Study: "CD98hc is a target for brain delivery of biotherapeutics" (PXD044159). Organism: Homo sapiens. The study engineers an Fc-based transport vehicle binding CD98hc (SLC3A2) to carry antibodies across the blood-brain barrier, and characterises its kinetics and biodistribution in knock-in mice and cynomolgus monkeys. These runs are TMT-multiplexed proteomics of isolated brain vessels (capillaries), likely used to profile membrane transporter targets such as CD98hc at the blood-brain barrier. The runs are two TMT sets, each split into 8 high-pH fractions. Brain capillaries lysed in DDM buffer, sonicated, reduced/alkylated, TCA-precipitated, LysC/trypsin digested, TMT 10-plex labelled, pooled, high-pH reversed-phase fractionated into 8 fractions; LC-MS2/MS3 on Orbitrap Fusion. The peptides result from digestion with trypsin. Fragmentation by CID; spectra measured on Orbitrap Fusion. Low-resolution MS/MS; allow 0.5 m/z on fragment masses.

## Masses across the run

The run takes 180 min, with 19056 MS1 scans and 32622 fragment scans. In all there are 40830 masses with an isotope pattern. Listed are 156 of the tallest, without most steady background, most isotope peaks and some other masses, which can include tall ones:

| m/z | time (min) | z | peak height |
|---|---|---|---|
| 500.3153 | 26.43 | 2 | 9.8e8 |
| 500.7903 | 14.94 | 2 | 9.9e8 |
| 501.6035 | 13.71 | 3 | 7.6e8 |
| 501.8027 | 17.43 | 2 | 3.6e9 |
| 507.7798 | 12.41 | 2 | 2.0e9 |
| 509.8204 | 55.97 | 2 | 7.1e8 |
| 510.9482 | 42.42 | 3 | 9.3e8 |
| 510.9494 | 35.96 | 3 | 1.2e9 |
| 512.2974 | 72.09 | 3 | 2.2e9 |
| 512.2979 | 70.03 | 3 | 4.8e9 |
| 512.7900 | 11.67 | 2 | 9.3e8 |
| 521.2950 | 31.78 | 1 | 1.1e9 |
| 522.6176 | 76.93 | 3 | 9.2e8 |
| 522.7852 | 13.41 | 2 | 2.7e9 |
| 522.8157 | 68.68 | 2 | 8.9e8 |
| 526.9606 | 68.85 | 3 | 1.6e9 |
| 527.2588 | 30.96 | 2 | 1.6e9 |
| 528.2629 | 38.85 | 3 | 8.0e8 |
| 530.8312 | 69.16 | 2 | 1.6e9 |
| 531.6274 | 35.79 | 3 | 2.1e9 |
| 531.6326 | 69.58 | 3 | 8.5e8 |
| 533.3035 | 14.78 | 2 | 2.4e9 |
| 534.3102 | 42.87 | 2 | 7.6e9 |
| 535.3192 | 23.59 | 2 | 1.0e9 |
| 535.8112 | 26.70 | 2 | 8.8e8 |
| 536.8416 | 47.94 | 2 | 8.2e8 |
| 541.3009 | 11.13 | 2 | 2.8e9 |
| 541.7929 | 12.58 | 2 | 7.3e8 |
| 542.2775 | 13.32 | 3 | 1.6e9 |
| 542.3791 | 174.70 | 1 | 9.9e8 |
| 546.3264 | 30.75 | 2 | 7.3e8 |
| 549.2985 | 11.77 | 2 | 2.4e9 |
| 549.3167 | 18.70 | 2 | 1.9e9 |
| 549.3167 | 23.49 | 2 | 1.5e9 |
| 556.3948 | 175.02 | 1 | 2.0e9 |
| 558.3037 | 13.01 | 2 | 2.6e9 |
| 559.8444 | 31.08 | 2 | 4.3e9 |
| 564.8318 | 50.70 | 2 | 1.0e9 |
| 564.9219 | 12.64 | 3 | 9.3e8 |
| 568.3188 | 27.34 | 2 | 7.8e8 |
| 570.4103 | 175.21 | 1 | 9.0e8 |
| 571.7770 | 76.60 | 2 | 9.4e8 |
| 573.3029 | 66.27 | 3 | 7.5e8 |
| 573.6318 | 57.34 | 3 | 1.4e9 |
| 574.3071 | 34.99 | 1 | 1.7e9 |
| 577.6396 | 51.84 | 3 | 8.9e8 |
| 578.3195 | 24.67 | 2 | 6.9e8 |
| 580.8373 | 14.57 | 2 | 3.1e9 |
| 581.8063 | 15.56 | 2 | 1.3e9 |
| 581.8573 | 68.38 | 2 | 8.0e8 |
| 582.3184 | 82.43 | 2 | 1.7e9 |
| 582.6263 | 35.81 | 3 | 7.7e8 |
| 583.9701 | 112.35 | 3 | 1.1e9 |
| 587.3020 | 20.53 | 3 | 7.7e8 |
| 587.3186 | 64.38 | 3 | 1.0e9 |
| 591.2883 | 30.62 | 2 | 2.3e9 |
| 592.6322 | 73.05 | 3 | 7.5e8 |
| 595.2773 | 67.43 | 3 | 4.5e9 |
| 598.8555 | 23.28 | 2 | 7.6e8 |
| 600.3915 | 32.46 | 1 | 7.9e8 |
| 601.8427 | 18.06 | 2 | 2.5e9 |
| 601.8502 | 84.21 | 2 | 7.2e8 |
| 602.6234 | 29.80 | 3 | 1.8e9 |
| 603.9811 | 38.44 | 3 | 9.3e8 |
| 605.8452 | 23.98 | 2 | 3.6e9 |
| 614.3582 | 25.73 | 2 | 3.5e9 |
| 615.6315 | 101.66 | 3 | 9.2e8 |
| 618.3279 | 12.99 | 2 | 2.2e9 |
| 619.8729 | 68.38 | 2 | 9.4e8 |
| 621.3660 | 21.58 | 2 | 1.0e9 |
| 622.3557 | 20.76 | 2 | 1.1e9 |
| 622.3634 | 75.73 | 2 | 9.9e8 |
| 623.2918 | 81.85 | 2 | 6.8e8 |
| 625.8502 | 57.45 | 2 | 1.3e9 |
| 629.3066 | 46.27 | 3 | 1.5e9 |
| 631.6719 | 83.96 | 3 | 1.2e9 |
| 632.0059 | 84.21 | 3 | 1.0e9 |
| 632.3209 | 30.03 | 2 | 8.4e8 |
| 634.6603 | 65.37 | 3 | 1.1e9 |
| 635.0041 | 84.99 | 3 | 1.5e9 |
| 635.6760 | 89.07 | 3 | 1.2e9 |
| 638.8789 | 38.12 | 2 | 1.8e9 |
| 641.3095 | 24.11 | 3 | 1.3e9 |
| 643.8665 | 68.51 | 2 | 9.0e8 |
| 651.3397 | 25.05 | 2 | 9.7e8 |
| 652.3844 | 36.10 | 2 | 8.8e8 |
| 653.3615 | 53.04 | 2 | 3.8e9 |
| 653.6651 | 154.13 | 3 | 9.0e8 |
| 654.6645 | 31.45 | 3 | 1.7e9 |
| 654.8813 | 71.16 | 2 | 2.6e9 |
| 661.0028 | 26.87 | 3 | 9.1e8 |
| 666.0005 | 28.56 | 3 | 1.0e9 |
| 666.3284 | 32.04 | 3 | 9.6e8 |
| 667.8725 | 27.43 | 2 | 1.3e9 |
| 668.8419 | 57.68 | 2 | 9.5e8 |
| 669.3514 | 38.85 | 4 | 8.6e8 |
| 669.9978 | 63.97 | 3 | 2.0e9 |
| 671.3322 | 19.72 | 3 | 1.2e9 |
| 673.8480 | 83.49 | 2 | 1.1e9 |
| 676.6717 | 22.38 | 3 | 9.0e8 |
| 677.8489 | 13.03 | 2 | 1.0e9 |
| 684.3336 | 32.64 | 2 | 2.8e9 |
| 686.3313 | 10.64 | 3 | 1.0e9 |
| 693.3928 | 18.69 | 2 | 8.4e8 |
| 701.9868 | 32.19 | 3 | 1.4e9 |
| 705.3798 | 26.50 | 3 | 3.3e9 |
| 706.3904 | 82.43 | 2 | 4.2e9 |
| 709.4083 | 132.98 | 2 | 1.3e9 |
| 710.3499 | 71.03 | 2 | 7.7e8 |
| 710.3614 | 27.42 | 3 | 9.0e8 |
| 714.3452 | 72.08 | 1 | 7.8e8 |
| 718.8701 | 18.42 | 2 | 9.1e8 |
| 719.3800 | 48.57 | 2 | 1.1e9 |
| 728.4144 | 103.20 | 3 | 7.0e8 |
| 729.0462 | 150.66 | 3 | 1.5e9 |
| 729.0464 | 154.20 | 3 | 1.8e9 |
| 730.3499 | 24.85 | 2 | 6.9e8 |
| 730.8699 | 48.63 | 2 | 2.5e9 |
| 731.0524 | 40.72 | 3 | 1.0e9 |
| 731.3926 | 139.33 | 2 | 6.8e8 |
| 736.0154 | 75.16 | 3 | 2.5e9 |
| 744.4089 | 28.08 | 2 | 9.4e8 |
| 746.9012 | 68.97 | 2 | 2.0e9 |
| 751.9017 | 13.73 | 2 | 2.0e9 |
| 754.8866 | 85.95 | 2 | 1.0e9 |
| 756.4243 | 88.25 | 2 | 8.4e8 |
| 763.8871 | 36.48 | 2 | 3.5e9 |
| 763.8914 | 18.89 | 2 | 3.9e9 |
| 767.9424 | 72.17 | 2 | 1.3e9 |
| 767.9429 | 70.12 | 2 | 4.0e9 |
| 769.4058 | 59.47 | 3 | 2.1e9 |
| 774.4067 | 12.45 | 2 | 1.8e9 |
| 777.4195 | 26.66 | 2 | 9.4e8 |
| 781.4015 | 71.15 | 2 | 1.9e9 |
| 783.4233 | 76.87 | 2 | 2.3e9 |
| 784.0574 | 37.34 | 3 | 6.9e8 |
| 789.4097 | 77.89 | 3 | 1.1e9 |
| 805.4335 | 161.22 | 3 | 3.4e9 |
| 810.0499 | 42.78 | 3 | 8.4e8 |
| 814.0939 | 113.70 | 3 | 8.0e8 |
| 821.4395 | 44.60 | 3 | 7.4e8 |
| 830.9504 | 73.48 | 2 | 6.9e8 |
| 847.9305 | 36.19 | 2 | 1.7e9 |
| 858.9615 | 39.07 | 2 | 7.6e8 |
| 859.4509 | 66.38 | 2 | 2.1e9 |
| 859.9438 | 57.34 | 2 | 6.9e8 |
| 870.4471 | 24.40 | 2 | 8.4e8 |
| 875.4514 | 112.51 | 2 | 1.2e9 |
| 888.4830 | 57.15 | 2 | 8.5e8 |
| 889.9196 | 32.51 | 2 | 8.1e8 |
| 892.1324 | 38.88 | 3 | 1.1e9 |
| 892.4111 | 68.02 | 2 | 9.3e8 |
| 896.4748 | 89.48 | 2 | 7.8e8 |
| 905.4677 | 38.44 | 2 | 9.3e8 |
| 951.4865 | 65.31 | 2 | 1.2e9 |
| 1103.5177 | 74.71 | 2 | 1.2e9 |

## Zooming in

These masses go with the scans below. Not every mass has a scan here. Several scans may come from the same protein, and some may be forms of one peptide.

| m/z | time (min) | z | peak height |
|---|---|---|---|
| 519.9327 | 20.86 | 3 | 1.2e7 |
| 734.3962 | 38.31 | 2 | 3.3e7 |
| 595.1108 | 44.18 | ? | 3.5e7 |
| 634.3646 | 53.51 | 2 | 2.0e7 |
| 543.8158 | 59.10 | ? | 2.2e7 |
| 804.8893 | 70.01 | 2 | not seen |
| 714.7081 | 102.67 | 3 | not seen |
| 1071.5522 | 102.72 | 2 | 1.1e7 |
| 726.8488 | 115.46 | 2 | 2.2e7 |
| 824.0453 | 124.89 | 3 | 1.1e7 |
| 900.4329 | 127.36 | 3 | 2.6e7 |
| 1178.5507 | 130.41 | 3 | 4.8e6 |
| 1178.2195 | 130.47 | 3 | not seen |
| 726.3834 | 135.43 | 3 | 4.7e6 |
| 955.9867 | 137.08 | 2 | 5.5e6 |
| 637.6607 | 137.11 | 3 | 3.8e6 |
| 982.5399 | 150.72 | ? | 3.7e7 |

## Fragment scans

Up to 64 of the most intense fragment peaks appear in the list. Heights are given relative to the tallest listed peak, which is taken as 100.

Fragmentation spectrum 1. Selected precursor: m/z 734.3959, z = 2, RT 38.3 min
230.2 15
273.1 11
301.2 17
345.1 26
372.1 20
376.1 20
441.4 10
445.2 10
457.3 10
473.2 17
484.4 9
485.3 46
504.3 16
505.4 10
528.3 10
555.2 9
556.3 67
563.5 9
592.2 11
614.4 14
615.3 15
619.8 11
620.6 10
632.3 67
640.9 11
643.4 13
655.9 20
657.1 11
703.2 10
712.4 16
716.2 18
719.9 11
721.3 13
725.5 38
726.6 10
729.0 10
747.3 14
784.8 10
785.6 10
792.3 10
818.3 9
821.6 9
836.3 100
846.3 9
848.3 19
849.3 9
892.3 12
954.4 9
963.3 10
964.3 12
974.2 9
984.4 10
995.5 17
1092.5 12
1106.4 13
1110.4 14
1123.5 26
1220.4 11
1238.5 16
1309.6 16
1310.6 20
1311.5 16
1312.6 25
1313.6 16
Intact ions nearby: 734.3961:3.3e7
Fragment ions:
| m/z | ion |
|---|---|
| 376.1 | y(1) |
| 504.3 | y(2) |
| 632.3 | y(3) |
| 747.3 | y(4) |
| 848.3 | y(5) |
| 995.5 | y(6) |
| 1123.5 | y(7) |
| 345.1 | b(1) |
| 473.2 | b(2) |
| 721.3 | b(4) |
| 836.3 | b(5) |
| 964.3 | b(6) |
| 1092.5 | b(7) |
| 614.4 | y(3)-H2O |
| 615.3 | y(3)-NH3 |
| 703.2 | b(4)-H2O |
| 818.3 | b(5)-H2O |
| 445.2 | a(2) |
| 592.2 | a(3) |
| 725.5 | precursor-H2O^2+ |
| 849.3 | y(5) isotope |
Possible identities: {"(tmt)-DQFTDQQK(tmt)": "99%"}

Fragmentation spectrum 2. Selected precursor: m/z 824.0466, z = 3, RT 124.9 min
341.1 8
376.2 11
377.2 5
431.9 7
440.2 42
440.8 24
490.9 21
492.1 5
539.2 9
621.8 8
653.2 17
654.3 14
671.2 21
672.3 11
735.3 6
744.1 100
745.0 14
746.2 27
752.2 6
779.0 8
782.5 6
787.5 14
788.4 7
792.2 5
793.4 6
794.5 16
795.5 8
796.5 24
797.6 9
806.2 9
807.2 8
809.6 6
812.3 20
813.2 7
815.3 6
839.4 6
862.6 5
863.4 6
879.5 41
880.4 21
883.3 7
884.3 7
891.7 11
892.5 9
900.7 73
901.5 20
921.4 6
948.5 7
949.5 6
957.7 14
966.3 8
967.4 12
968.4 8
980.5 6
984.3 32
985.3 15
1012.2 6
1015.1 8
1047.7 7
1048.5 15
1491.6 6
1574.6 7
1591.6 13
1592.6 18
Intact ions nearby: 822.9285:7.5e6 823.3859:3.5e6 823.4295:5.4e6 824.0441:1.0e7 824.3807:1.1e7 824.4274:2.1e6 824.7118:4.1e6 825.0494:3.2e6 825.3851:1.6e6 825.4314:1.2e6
Fragment ions:
| m/z | ion |
|---|---|
| 376.2 | y(1) |
| 539.2 | y(2) |
| 653.2 | y(3) |
| 782.5 | y(4) |
| 879.5 | y(5) |
| 440.2 | y(5)^2+ |
| 980.5 | y(6) |
| 490.9 | y(6)^2+ |
| 621.8 | y(8)^2+ |
| 744.1 | y(10)^2+ |
| 794.5 | y(11)^2+ |
| 900.7 | y(13)^2+ |
| 957.7 | y(14)^2+ |
| 671.2 | b(6) |
| 883.3 | b(8) |
| 984.3 | b(9) |
| 746.2 | b(13)^2+ |
| 1591.6 | b(14) |
| 796.5 | b(14)^2+ |
| 948.5 | y(14)-H2O^2+ |
| 1574.6 | b(14)-NH3 |
| 787.5 | b(14)-H2O^2+ |
| 880.4 | y(5) isotope |
| 985.3 | b(9) isotope |
Possible identities: {"DTPENNPDTPFDFTPENYK(tmt)": "99%"}

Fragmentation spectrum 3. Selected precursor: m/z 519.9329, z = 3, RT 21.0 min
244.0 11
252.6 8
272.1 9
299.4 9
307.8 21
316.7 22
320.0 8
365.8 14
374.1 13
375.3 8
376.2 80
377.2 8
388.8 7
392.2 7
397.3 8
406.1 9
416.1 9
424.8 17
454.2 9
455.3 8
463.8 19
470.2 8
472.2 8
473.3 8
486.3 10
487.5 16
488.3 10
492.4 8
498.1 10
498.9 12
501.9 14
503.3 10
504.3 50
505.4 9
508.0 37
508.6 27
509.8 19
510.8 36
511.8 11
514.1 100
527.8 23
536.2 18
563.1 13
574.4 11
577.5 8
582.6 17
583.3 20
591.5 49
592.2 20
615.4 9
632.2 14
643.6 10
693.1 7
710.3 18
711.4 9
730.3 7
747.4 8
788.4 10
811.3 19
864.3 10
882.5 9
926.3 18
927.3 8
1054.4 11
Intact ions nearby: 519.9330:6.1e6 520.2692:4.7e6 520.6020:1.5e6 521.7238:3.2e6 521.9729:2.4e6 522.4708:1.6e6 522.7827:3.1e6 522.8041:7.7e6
Relative to scan 1, this peptide measures about 90.00 Da heavier. The peaks in common include scan 1's y(1), y(2), y(3) and y(4). Moved by the same mass: that scan's b(2) to 563.1 (b(4) here), b(4) to 811.3 (b(6) here), b(5) to 926.3 (b(7) here), b(6) to 1054.4 (b(8) here).
Fragment ions:
| m/z | ion |
|---|---|
| 376.2 | y(1) |
| 504.3 | y(2) |
| 252.6 | y(2)^2+ |
| 632.2 | y(3) |
| 316.7 | y(3)^2+ |
| 747.4 | y(4) |
| 374.1 | y(4)^2+ |
| 424.8 | y(5)^2+ |
| 498.1 | y(6)^2+ |
| 320.0 | b(2) |
| 563.1 | b(4) |
| 710.3 | b(5) |
| 811.3 | b(6) |
| 406.1 | b(6)^2+ |
| 926.3 | b(7) |
| 463.8 | b(7)^2+ |
| 1054.4 | b(8) |
| 527.8 | b(8)^2+ |
| 591.5 | b(9)^2+ |
| 486.3 | y(2)-H2O |
| 730.3 | y(4)-NH3 |
| 397.3 | b(6)-H2O^2+ |
| 514.1 | precursor-H2O^3+ |
| 377.2 | y(1) isotope |
| 505.4 | y(2) isotope |
| 711.4 | b(5) isotope |
| 927.3 | b(7) isotope |
Possible identities: {"YRDQFTDQQK(tmt)": "99%"}

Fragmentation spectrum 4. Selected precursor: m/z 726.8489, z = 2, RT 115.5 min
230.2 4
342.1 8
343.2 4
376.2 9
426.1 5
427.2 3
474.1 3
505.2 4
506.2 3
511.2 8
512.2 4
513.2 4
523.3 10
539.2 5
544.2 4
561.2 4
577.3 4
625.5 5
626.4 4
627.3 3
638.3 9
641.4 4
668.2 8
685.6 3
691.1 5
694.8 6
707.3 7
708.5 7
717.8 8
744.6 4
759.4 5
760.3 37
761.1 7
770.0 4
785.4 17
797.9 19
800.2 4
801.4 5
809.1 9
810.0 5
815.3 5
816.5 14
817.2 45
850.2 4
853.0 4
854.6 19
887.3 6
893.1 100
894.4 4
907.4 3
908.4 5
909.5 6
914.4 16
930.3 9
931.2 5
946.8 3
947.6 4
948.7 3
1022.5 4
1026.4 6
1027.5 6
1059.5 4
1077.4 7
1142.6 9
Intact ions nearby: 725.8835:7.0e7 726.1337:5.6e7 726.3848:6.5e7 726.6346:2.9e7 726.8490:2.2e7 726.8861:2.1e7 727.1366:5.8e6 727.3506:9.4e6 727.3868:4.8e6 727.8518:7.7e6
Fragment ions:
| m/z | ion |
|---|---|
| 376.2 | y(1) |
| 523.3 | y(2) |
| 638.3 | y(3) |
| 785.4 | y(4) |
| 914.4 | y(5) |
| 1027.5 | y(6) |
| 1142.6 | y(7) |
| 426.1 | b(3) |
| 539.2 | b(4) |
| 668.2 | b(5) |
| 815.3 | b(6) |
| 930.3 | b(7) |
| 1077.4 | b(8) |
| 1059.5 | b(8)-H2O |
| 511.2 | a(4) |
| 717.8 | precursor-H2O^2+ |
| 931.2 | b(7) isotope |
Possible identities: {"YM(ox)DIEFDFK(tmt)": "99%"}

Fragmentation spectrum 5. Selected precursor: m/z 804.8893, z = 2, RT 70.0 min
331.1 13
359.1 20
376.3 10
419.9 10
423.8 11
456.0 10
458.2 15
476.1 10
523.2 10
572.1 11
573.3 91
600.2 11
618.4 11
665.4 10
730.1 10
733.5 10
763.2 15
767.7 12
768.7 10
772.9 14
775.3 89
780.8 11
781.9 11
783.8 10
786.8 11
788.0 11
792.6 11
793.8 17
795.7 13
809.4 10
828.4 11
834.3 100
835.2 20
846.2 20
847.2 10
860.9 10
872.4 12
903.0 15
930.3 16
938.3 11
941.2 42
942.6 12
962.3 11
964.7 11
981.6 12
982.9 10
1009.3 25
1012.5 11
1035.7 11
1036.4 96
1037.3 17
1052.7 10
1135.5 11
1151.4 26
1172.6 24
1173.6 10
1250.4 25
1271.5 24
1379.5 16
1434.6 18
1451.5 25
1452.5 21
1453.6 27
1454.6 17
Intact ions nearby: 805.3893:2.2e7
Fragment ions:
| m/z | ion |
|---|---|
| 600.2 | y(4) |
| 763.2 | y(5) |
| 834.3 | y(6) |
| 1036.4 | y(8) |
| 1151.4 | y(9) |
| 1250.4 | y(10) |
| 359.1 | b(1) |
| 458.2 | b(2) |
| 573.3 | b(3) |
| 775.3 | b(5) |
| 846.2 | b(6) |
| 1009.3 | b(7) |
| 1271.5 | b(9) |
| 1434.6 | b(10) |
| 331.1 | a(1) |
| 795.7 | precursor-H2O^2+ |
| 835.2 | y(6) isotope |
| 847.2 | b(6) isotope |
| 1037.3 | y(8) isotope |
Possible identities: {"(tmt)-EVDSDAYYVYR": "99%"}

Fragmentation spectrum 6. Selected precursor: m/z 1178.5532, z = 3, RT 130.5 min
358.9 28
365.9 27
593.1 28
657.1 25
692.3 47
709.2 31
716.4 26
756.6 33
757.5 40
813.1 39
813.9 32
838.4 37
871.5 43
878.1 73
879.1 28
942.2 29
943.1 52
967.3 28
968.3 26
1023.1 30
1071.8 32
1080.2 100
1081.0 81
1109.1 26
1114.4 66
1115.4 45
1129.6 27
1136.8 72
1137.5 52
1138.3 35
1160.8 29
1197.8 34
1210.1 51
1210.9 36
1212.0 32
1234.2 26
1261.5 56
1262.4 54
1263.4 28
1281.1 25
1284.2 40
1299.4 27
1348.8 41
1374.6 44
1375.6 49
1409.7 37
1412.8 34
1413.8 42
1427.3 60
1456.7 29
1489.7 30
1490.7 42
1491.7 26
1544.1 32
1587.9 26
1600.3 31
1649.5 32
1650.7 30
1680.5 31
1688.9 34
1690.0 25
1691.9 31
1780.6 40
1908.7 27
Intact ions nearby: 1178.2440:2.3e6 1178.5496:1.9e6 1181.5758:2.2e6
Fragment ions:
| m/z | ion |
|---|---|
| 709.2 | y(6) |
| 838.4 | y(7) |
| 967.3 | y(8) |
| 1114.4 | y(9) |
| 1261.5 | y(10) |
| 1374.6 | y(11) |
| 1489.7 | y(12) |
| 1649.5 | y(13) |
| 1409.7 | y(23)^2+ |
| 1587.9 | y(24)^2+ |
| 716.4 | b(2) |
| 358.9 | b(2)^2+ |
| 593.1 | b(6)^2+ |
| 757.5 | b(9)^2+ |
| 943.1 | b(12)^2+ |
| 1023.1 | b(13)^2+ |
| 1137.5 | b(15)^2+ |
| 1284.2 | b(17)^2+ |
| 1348.8 | b(18)^2+ |
| 1456.7 | b(20)^2+ |
| 1544.1 | b(22)^2+ |
| 1600.3 | b(23)^2+ |
| 1680.5 | b(24)^2+ |
| 1115.4 | y(9) isotope |
| 1262.4 | y(10) isotope |
| 1650.7 | y(13) isotope |
Possible identities: {"(tmt)-EK(tmt)PPC(cam)N(deam)AQELEEC(cam)DIFFEESSSLC(cam)R": "50%", "(tmt)-EK(tmt)PPC(cam)NAQ(deam)ELEEC(cam)DIFFEESSSLC(cam)R": "20%", "(tmt)-EK(tmt)PPC(cam)NAQELEEC(cam)DIFFEESSSLC(cam)R at M+1": "10%"}

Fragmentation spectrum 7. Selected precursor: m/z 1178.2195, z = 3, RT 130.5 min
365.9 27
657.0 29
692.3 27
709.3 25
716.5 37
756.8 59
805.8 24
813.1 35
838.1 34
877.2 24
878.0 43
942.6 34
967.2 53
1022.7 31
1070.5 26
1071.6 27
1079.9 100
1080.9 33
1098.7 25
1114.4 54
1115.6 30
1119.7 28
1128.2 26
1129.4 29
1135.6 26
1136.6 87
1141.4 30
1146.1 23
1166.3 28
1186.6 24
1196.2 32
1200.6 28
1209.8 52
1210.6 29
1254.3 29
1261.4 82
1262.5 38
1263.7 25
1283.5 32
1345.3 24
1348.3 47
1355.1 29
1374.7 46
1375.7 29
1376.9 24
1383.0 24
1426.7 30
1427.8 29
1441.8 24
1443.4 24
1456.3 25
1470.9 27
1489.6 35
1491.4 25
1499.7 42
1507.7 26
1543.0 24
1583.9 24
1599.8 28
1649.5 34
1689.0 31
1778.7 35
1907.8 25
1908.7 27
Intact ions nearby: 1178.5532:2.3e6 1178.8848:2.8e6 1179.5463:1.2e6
Fragment ions:
| m/z | ion |
|---|---|
| 709.3 | y(6) |
| 838.1 | y(7) |
| 967.2 | y(8) |
| 1114.4 | y(9) |
| 1261.4 | y(10) |
| 1374.7 | y(11) |
| 1489.6 | y(12) |
| 1649.5 | y(13) |
| 1778.7 | y(14) |
| 1907.8 | y(15) |
| 716.5 | b(2) |
| 1070.5 | b(5) |
| 756.8 | b(9)^2+ |
| 878.0 | b(11)^2+ |
| 942.6 | b(12)^2+ |
| 1022.7 | b(13)^2+ |
| 1079.9 | b(14)^2+ |
| 1136.6 | b(15)^2+ |
| 1209.8 | b(16)^2+ |
| 1283.5 | b(17)^2+ |
| 1348.3 | b(18)^2+ |
| 1456.3 | b(20)^2+ |
| 1499.7 | b(21)^2+ |
| 1543.0 | b(22)^2+ |
| 1599.8 | b(23)^2+ |
| 692.3 | b(8)^2+ or y(6)-NH3 |
| 1262.5 | y(10) isotope |
| 1375.7 | y(11) isotope |
| 1908.7 | y(15) isotope |
Possible identities: {"(tmt)-EK(tmt)PPC(cam)NAQELEEC(cam)DIFFEESSSLC(cam)R": "99%"}

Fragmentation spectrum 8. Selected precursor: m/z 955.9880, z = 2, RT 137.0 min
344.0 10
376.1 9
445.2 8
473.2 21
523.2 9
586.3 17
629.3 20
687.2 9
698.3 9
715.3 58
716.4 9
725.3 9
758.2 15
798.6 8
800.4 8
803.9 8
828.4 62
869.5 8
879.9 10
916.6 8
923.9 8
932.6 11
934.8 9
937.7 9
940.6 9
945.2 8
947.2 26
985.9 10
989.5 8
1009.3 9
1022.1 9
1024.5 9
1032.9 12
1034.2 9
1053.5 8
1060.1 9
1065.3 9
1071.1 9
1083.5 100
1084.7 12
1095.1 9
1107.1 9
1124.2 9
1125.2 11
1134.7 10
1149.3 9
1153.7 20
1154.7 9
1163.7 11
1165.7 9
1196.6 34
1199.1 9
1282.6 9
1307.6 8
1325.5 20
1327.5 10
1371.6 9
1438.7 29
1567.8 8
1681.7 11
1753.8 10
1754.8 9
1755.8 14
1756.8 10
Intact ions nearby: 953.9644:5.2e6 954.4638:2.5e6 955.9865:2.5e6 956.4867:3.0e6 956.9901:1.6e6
Fragment ions:
| m/z | ion |
|---|---|
| 629.3 | y(5) |
| 758.2 | y(6) |
| 1083.5 | y(9) |
| 1196.6 | y(10) |
| 1325.5 | y(11) |
| 1438.7 | y(12) |
| 1567.8 | y(13) |
| 344.0 | b(1) |
| 473.2 | b(2) |
| 586.3 | b(3) |
| 715.3 | b(4) |
| 828.4 | b(5) |
| 1024.5 | b(7) |
| 1153.7 | b(8) |
| 1282.6 | b(9) |
| 1307.6 | y(11)-H2O |
| 698.3 | b(4)-NH3 |
| 445.2 | a(2) |
| 800.4 | a(5) |
| 947.2 | precursor-H2O^2+ |
| 716.4 | b(4) isotope |
| 1084.7 | y(9) isotope |
| 1154.7 | b(8) isotope |
Possible identities: {"(tmt)-NELEIPVEEYSFGR": "99%"}

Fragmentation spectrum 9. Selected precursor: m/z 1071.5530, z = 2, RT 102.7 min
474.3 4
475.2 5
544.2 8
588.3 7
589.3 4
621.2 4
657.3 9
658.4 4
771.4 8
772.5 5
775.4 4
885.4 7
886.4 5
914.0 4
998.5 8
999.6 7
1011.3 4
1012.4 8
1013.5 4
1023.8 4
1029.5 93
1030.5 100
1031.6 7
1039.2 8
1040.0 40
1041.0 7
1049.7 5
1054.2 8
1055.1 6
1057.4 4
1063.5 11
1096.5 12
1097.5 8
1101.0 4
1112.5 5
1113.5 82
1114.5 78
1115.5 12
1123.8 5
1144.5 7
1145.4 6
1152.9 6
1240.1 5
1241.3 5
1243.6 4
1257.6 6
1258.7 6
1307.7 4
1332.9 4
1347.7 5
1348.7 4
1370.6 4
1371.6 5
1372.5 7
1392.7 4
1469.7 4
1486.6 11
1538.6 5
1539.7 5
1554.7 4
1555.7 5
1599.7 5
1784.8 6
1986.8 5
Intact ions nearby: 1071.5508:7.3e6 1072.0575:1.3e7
Fragment ions:
| m/z | ion |
|---|---|
| 475.2 | y(4) |
| 588.3 | y(5) |
| 1029.5 | y(9) |
| 1144.5 | y(10) |
| 1257.6 | y(11) |
| 1371.6 | y(12) |
| 544.2 | b(3) |
| 657.3 | b(4) |
| 771.4 | b(5) |
| 885.4 | b(6) |
| 998.5 | b(7) |
| 1113.5 | b(8) |
| 1554.7 | b(12) |
| 1012.4 | y(9)-NH3 |
| 1096.5 | b(8)-NH3 |
| 1307.7 | b(10)-NH3 |
| 1063.5 | precursor-NH3^2+ |
| 658.4 | b(4) isotope |
| 1013.5 | y(9)-NH3 isotope |
| 1097.5 | b(8)-NH3 isotope |
| 1145.4 | y(10) isotope |
Possible identities: {"(tmt)-ENALNNLDPNTELNVSR": "99%"}

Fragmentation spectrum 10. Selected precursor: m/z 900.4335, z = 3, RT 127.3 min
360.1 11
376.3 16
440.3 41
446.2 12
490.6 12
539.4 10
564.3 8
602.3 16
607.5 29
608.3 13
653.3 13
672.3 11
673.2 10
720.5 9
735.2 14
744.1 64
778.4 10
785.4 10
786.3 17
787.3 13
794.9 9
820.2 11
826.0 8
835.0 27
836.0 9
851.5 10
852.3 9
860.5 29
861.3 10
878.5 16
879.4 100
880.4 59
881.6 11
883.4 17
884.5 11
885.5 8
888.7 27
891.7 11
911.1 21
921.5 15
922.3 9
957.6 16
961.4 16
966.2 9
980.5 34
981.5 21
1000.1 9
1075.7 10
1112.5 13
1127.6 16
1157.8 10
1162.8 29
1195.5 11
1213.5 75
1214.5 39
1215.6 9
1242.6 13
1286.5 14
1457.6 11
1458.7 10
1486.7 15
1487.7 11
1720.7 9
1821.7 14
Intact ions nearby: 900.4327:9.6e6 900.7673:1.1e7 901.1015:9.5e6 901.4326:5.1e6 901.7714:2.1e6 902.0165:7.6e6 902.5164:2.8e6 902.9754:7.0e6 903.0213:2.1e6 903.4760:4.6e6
Compared with scan 2, the neutral mass is about 229.16 Da heavier. Shared peaks include scan 2's y(2), y(3), y(5), y(5)^2+, y(6), y(10)^2+, y(11)^2+ and y(14)^2+. Shifted by that mass, divided by the ion's charge: scan 2's b(8) to 1112.5, b(9) to 1213.5, b(13)^2+ to 860.5, b(14)^2+ to 911.1.
Fragment ions:
| m/z | ion |
|---|---|
| 376.3 | y(1) |
| 539.4 | y(2) |
| 653.3 | y(3) |
| 879.4 | y(5) |
| 440.3 | y(5)^2+ |
| 980.5 | y(6) |
| 1127.6 | y(7) |
| 564.3 | y(7)^2+ |
| 1242.6 | y(8) |
| 1486.7 | y(10) |
| 744.1 | y(10)^2+ |
| 794.9 | y(11)^2+ |
| 957.6 | y(14)^2+ |
| 446.2 | b(2) |
| 672.3 | b(4) |
| 786.3 | b(5) |
| 1112.5 | b(8) |
| 1213.5 | b(9) |
| 607.5 | b(9)^2+ |
| 1457.6 | b(11) |
| 860.5 | b(13)^2+ |
| 911.1 | b(14)^2+ |
| 1162.8 | b(18)^2+ |
| 785.4 | y(11)-H2O^2+ |
| 883.4 | b(6)-NH3 |
| 1195.5 | b(9)-H2O |
| 720.5 | b(11)-H2O^2+ |
| 851.5 | b(13)-H2O^2+ |
| 880.4 | y(5) isotope |
| 884.5 | b(6)-NH3 isotope |
| 981.5 | y(6) isotope |
| 1214.5 | b(9) isotope |
| 1458.7 | b(11) isotope |
| 1487.7 | y(10) isotope |
Possible identities: {"(tmt)-DTPENNPDTPFDFTPENYK(tmt)": "99%"}

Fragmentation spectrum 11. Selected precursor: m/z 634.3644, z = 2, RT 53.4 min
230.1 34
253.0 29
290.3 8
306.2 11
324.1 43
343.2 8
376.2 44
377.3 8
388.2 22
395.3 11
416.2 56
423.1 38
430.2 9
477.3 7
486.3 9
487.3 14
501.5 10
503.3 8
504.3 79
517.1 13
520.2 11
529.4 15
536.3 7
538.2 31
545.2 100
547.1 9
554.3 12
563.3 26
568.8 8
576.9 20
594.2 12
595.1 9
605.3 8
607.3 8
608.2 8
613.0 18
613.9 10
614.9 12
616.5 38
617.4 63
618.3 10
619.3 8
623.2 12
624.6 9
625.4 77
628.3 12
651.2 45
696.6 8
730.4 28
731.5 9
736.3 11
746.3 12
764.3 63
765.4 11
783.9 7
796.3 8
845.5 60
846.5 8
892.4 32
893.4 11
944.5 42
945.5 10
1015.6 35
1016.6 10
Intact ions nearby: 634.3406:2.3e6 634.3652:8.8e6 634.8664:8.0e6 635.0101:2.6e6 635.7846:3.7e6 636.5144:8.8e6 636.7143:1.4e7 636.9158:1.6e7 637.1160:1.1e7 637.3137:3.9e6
Fragment ions:
| m/z | ion |
|---|---|
| 376.2 | y(1) |
| 504.3 | y(2) |
| 617.4 | y(3) |
| 730.4 | y(4) |
| 845.5 | y(5) |
| 944.5 | y(6) |
| 1015.6 | y(7) |
| 576.9 | y(8)^2+ |
| 253.0 | b(2) |
| 324.1 | b(3) |
| 423.1 | b(4) |
| 538.2 | b(5) |
| 651.2 | b(6) |
| 764.3 | b(7) |
| 892.4 | b(8) |
| 486.3 | y(2)-H2O |
| 487.3 | y(2)-NH3 |
| 520.2 | b(5)-H2O |
| 746.3 | b(7)-H2O |
| 736.3 | a(7) |
| 625.4 | precursor-H2O^2+ |
| 377.3 | y(1) isotope |
| 618.3 | y(3) isotope |
| 731.5 | y(4) isotope |
| 765.4 | b(7) isotope |
| 846.5 | y(5) isotope |
| 893.4 | b(8) isotope |
| 945.5 | y(6) isotope |
| 1016.6 | y(7) isotope |
Possible identities: {"DHAVDLIQK(tmt)": "99%"}

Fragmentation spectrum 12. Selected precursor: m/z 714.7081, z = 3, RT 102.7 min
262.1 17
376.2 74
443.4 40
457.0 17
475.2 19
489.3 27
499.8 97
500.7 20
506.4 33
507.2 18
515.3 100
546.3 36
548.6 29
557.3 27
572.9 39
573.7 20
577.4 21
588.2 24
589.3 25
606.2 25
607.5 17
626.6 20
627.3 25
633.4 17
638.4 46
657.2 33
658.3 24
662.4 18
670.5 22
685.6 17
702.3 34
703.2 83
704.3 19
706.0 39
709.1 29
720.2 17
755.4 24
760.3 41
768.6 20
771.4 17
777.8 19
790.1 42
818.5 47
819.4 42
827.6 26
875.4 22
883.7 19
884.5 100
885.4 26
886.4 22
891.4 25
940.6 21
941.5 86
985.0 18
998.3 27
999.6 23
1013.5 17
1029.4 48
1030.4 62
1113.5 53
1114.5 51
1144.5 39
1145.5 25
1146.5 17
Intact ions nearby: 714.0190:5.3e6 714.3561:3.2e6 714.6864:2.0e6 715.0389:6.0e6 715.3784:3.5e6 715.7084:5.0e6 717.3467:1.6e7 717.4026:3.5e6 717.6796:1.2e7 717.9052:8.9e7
Same neutral mass as scan 9, in a different charge state and at about the same time. The peaks in common include that scan's b(4), b(5), b(7), b(8), y(4), y(5), y(9) and y(10).
Fragment ions:
| m/z | ion |
|---|---|
| 262.1 | y(2) |
| 475.2 | y(4) |
| 588.2 | y(5) |
| 818.5 | y(7) |
| 1029.4 | y(9) |
| 515.3 | y(9)^2+ |
| 1144.5 | y(10) |
| 572.9 | y(10)^2+ |
| 657.2 | b(4) |
| 771.4 | b(5) |
| 998.3 | b(7) |
| 1113.5 | b(8) |
| 557.3 | b(8)^2+ |
| 606.2 | b(9)^2+ |
| 777.8 | b(12)^2+ |
| 891.4 | b(14)^2+ |
| 1145.5 | y(10) isotope |
Possible identities: {"(tmt)-ENALNNLDPNTELNVSR": "90%"}

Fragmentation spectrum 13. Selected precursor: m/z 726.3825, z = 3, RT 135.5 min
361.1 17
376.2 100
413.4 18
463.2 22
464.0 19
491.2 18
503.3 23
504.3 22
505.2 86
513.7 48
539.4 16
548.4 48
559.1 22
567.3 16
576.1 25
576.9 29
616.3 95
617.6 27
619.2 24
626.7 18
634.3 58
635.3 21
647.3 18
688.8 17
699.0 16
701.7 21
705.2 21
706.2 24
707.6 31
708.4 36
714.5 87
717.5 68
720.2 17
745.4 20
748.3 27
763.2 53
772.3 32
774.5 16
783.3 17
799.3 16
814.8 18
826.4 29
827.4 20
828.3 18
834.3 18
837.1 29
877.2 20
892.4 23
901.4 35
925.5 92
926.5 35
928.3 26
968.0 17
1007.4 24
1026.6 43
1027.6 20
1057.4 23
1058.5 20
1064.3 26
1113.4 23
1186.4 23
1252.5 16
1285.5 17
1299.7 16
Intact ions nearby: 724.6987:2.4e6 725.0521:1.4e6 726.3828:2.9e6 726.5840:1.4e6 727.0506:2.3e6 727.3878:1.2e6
Fragment ions:
| m/z | ion |
|---|---|
| 376.2 | y(1) |
| 505.2 | y(2) |
| 634.3 | y(3) |
| 763.2 | y(4) |
| 892.4 | y(5) |
| 1007.4 | y(6) |
| 1064.3 | y(7) |
| 1252.5 | y(9) |
| 626.7 | y(9)^2+ |
| 503.3 | b(2) |
| 616.3 | b(3) |
| 826.4 | b(5) |
| 925.5 | b(6) |
| 1026.6 | b(7) |
| 513.7 | b(7)^2+ |
| 707.6 | b(11)^2+ |
| 772.3 | b(12)^2+ |
| 837.1 | b(13)^2+ |
| 901.4 | b(14)^2+ |
| 745.4 | y(4)-H2O |
| 567.3 | y(8)-H2O^2+ |
| 548.4 | b(8)-H2O^2+ |
| 699.0 | b(11)-H2O^2+ |
| 635.3 | y(3) isotope |
| 827.4 | b(5) isotope |
| 926.5 | b(6) isotope |
| 1027.6 | b(7) isotope |
Possible identities: {"(tmt)-C(cam)ILPLVTSGDEEEEK(tmt)": "99%"}

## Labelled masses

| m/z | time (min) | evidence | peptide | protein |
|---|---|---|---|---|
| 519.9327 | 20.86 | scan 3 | YRDQFTDQQK(tmt) | MYO1B |
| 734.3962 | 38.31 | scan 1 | (tmt)-DQFTDQQK(tmt) | MYO1B |
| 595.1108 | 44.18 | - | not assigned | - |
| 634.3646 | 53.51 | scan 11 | DHAVDLIQK(tmt) | C4A (or a close relative) |
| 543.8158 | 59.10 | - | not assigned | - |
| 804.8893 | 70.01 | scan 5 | (tmt)-EVDSDAYYVYR | PDGFRB |
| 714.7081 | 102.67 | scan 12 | (tmt)-ENALNNLDPNTELNVSR | DTNA |
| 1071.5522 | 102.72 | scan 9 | (tmt)-ENALNNLDPNTELNVSR | DTNA |
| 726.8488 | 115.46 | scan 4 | YM(ox)DIEFDFK(tmt) | MYO1B (or a close relative) |
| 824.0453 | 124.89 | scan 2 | DTPENNPDTPFDFTPENYK(tmt) | NDUFV2 |
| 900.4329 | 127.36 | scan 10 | (tmt)-DTPENNPDTPFDFTPENYK(tmt) | NDUFV2 |
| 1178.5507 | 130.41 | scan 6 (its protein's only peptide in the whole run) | (tmt)-EK(tmt)PPC(cam)N(deam)AQELEEC(cam)DIFFEESSSLC(cam)R (only a guess) | NUDCD1, if the peptide is right (rests on one peptide) |
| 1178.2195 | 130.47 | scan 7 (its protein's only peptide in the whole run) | (tmt)-EK(tmt)PPC(cam)NAQELEEC(cam)DIFFEESSSLC(cam)R | NUDCD1 (rests on one peptide) |
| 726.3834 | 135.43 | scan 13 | (tmt)-C(cam)ILPLVTSGDEEEEK(tmt) | ERLEC1 |
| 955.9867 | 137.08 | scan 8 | (tmt)-NELEIPVEEYSFGR | MYO1B |
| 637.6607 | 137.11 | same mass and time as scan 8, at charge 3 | (tmt)-NELEIPVEEYSFGR | MYO1B |
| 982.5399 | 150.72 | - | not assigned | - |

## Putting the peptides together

- Scans 1, 3, 4 and 8: 4 peptides of Unconventional myosin-Ib (MYO1B, O43795). These scans cover residues 169-177, 669-682 and 926-935 of its 1136 residues. 1 of the peptides could also come from a close relative.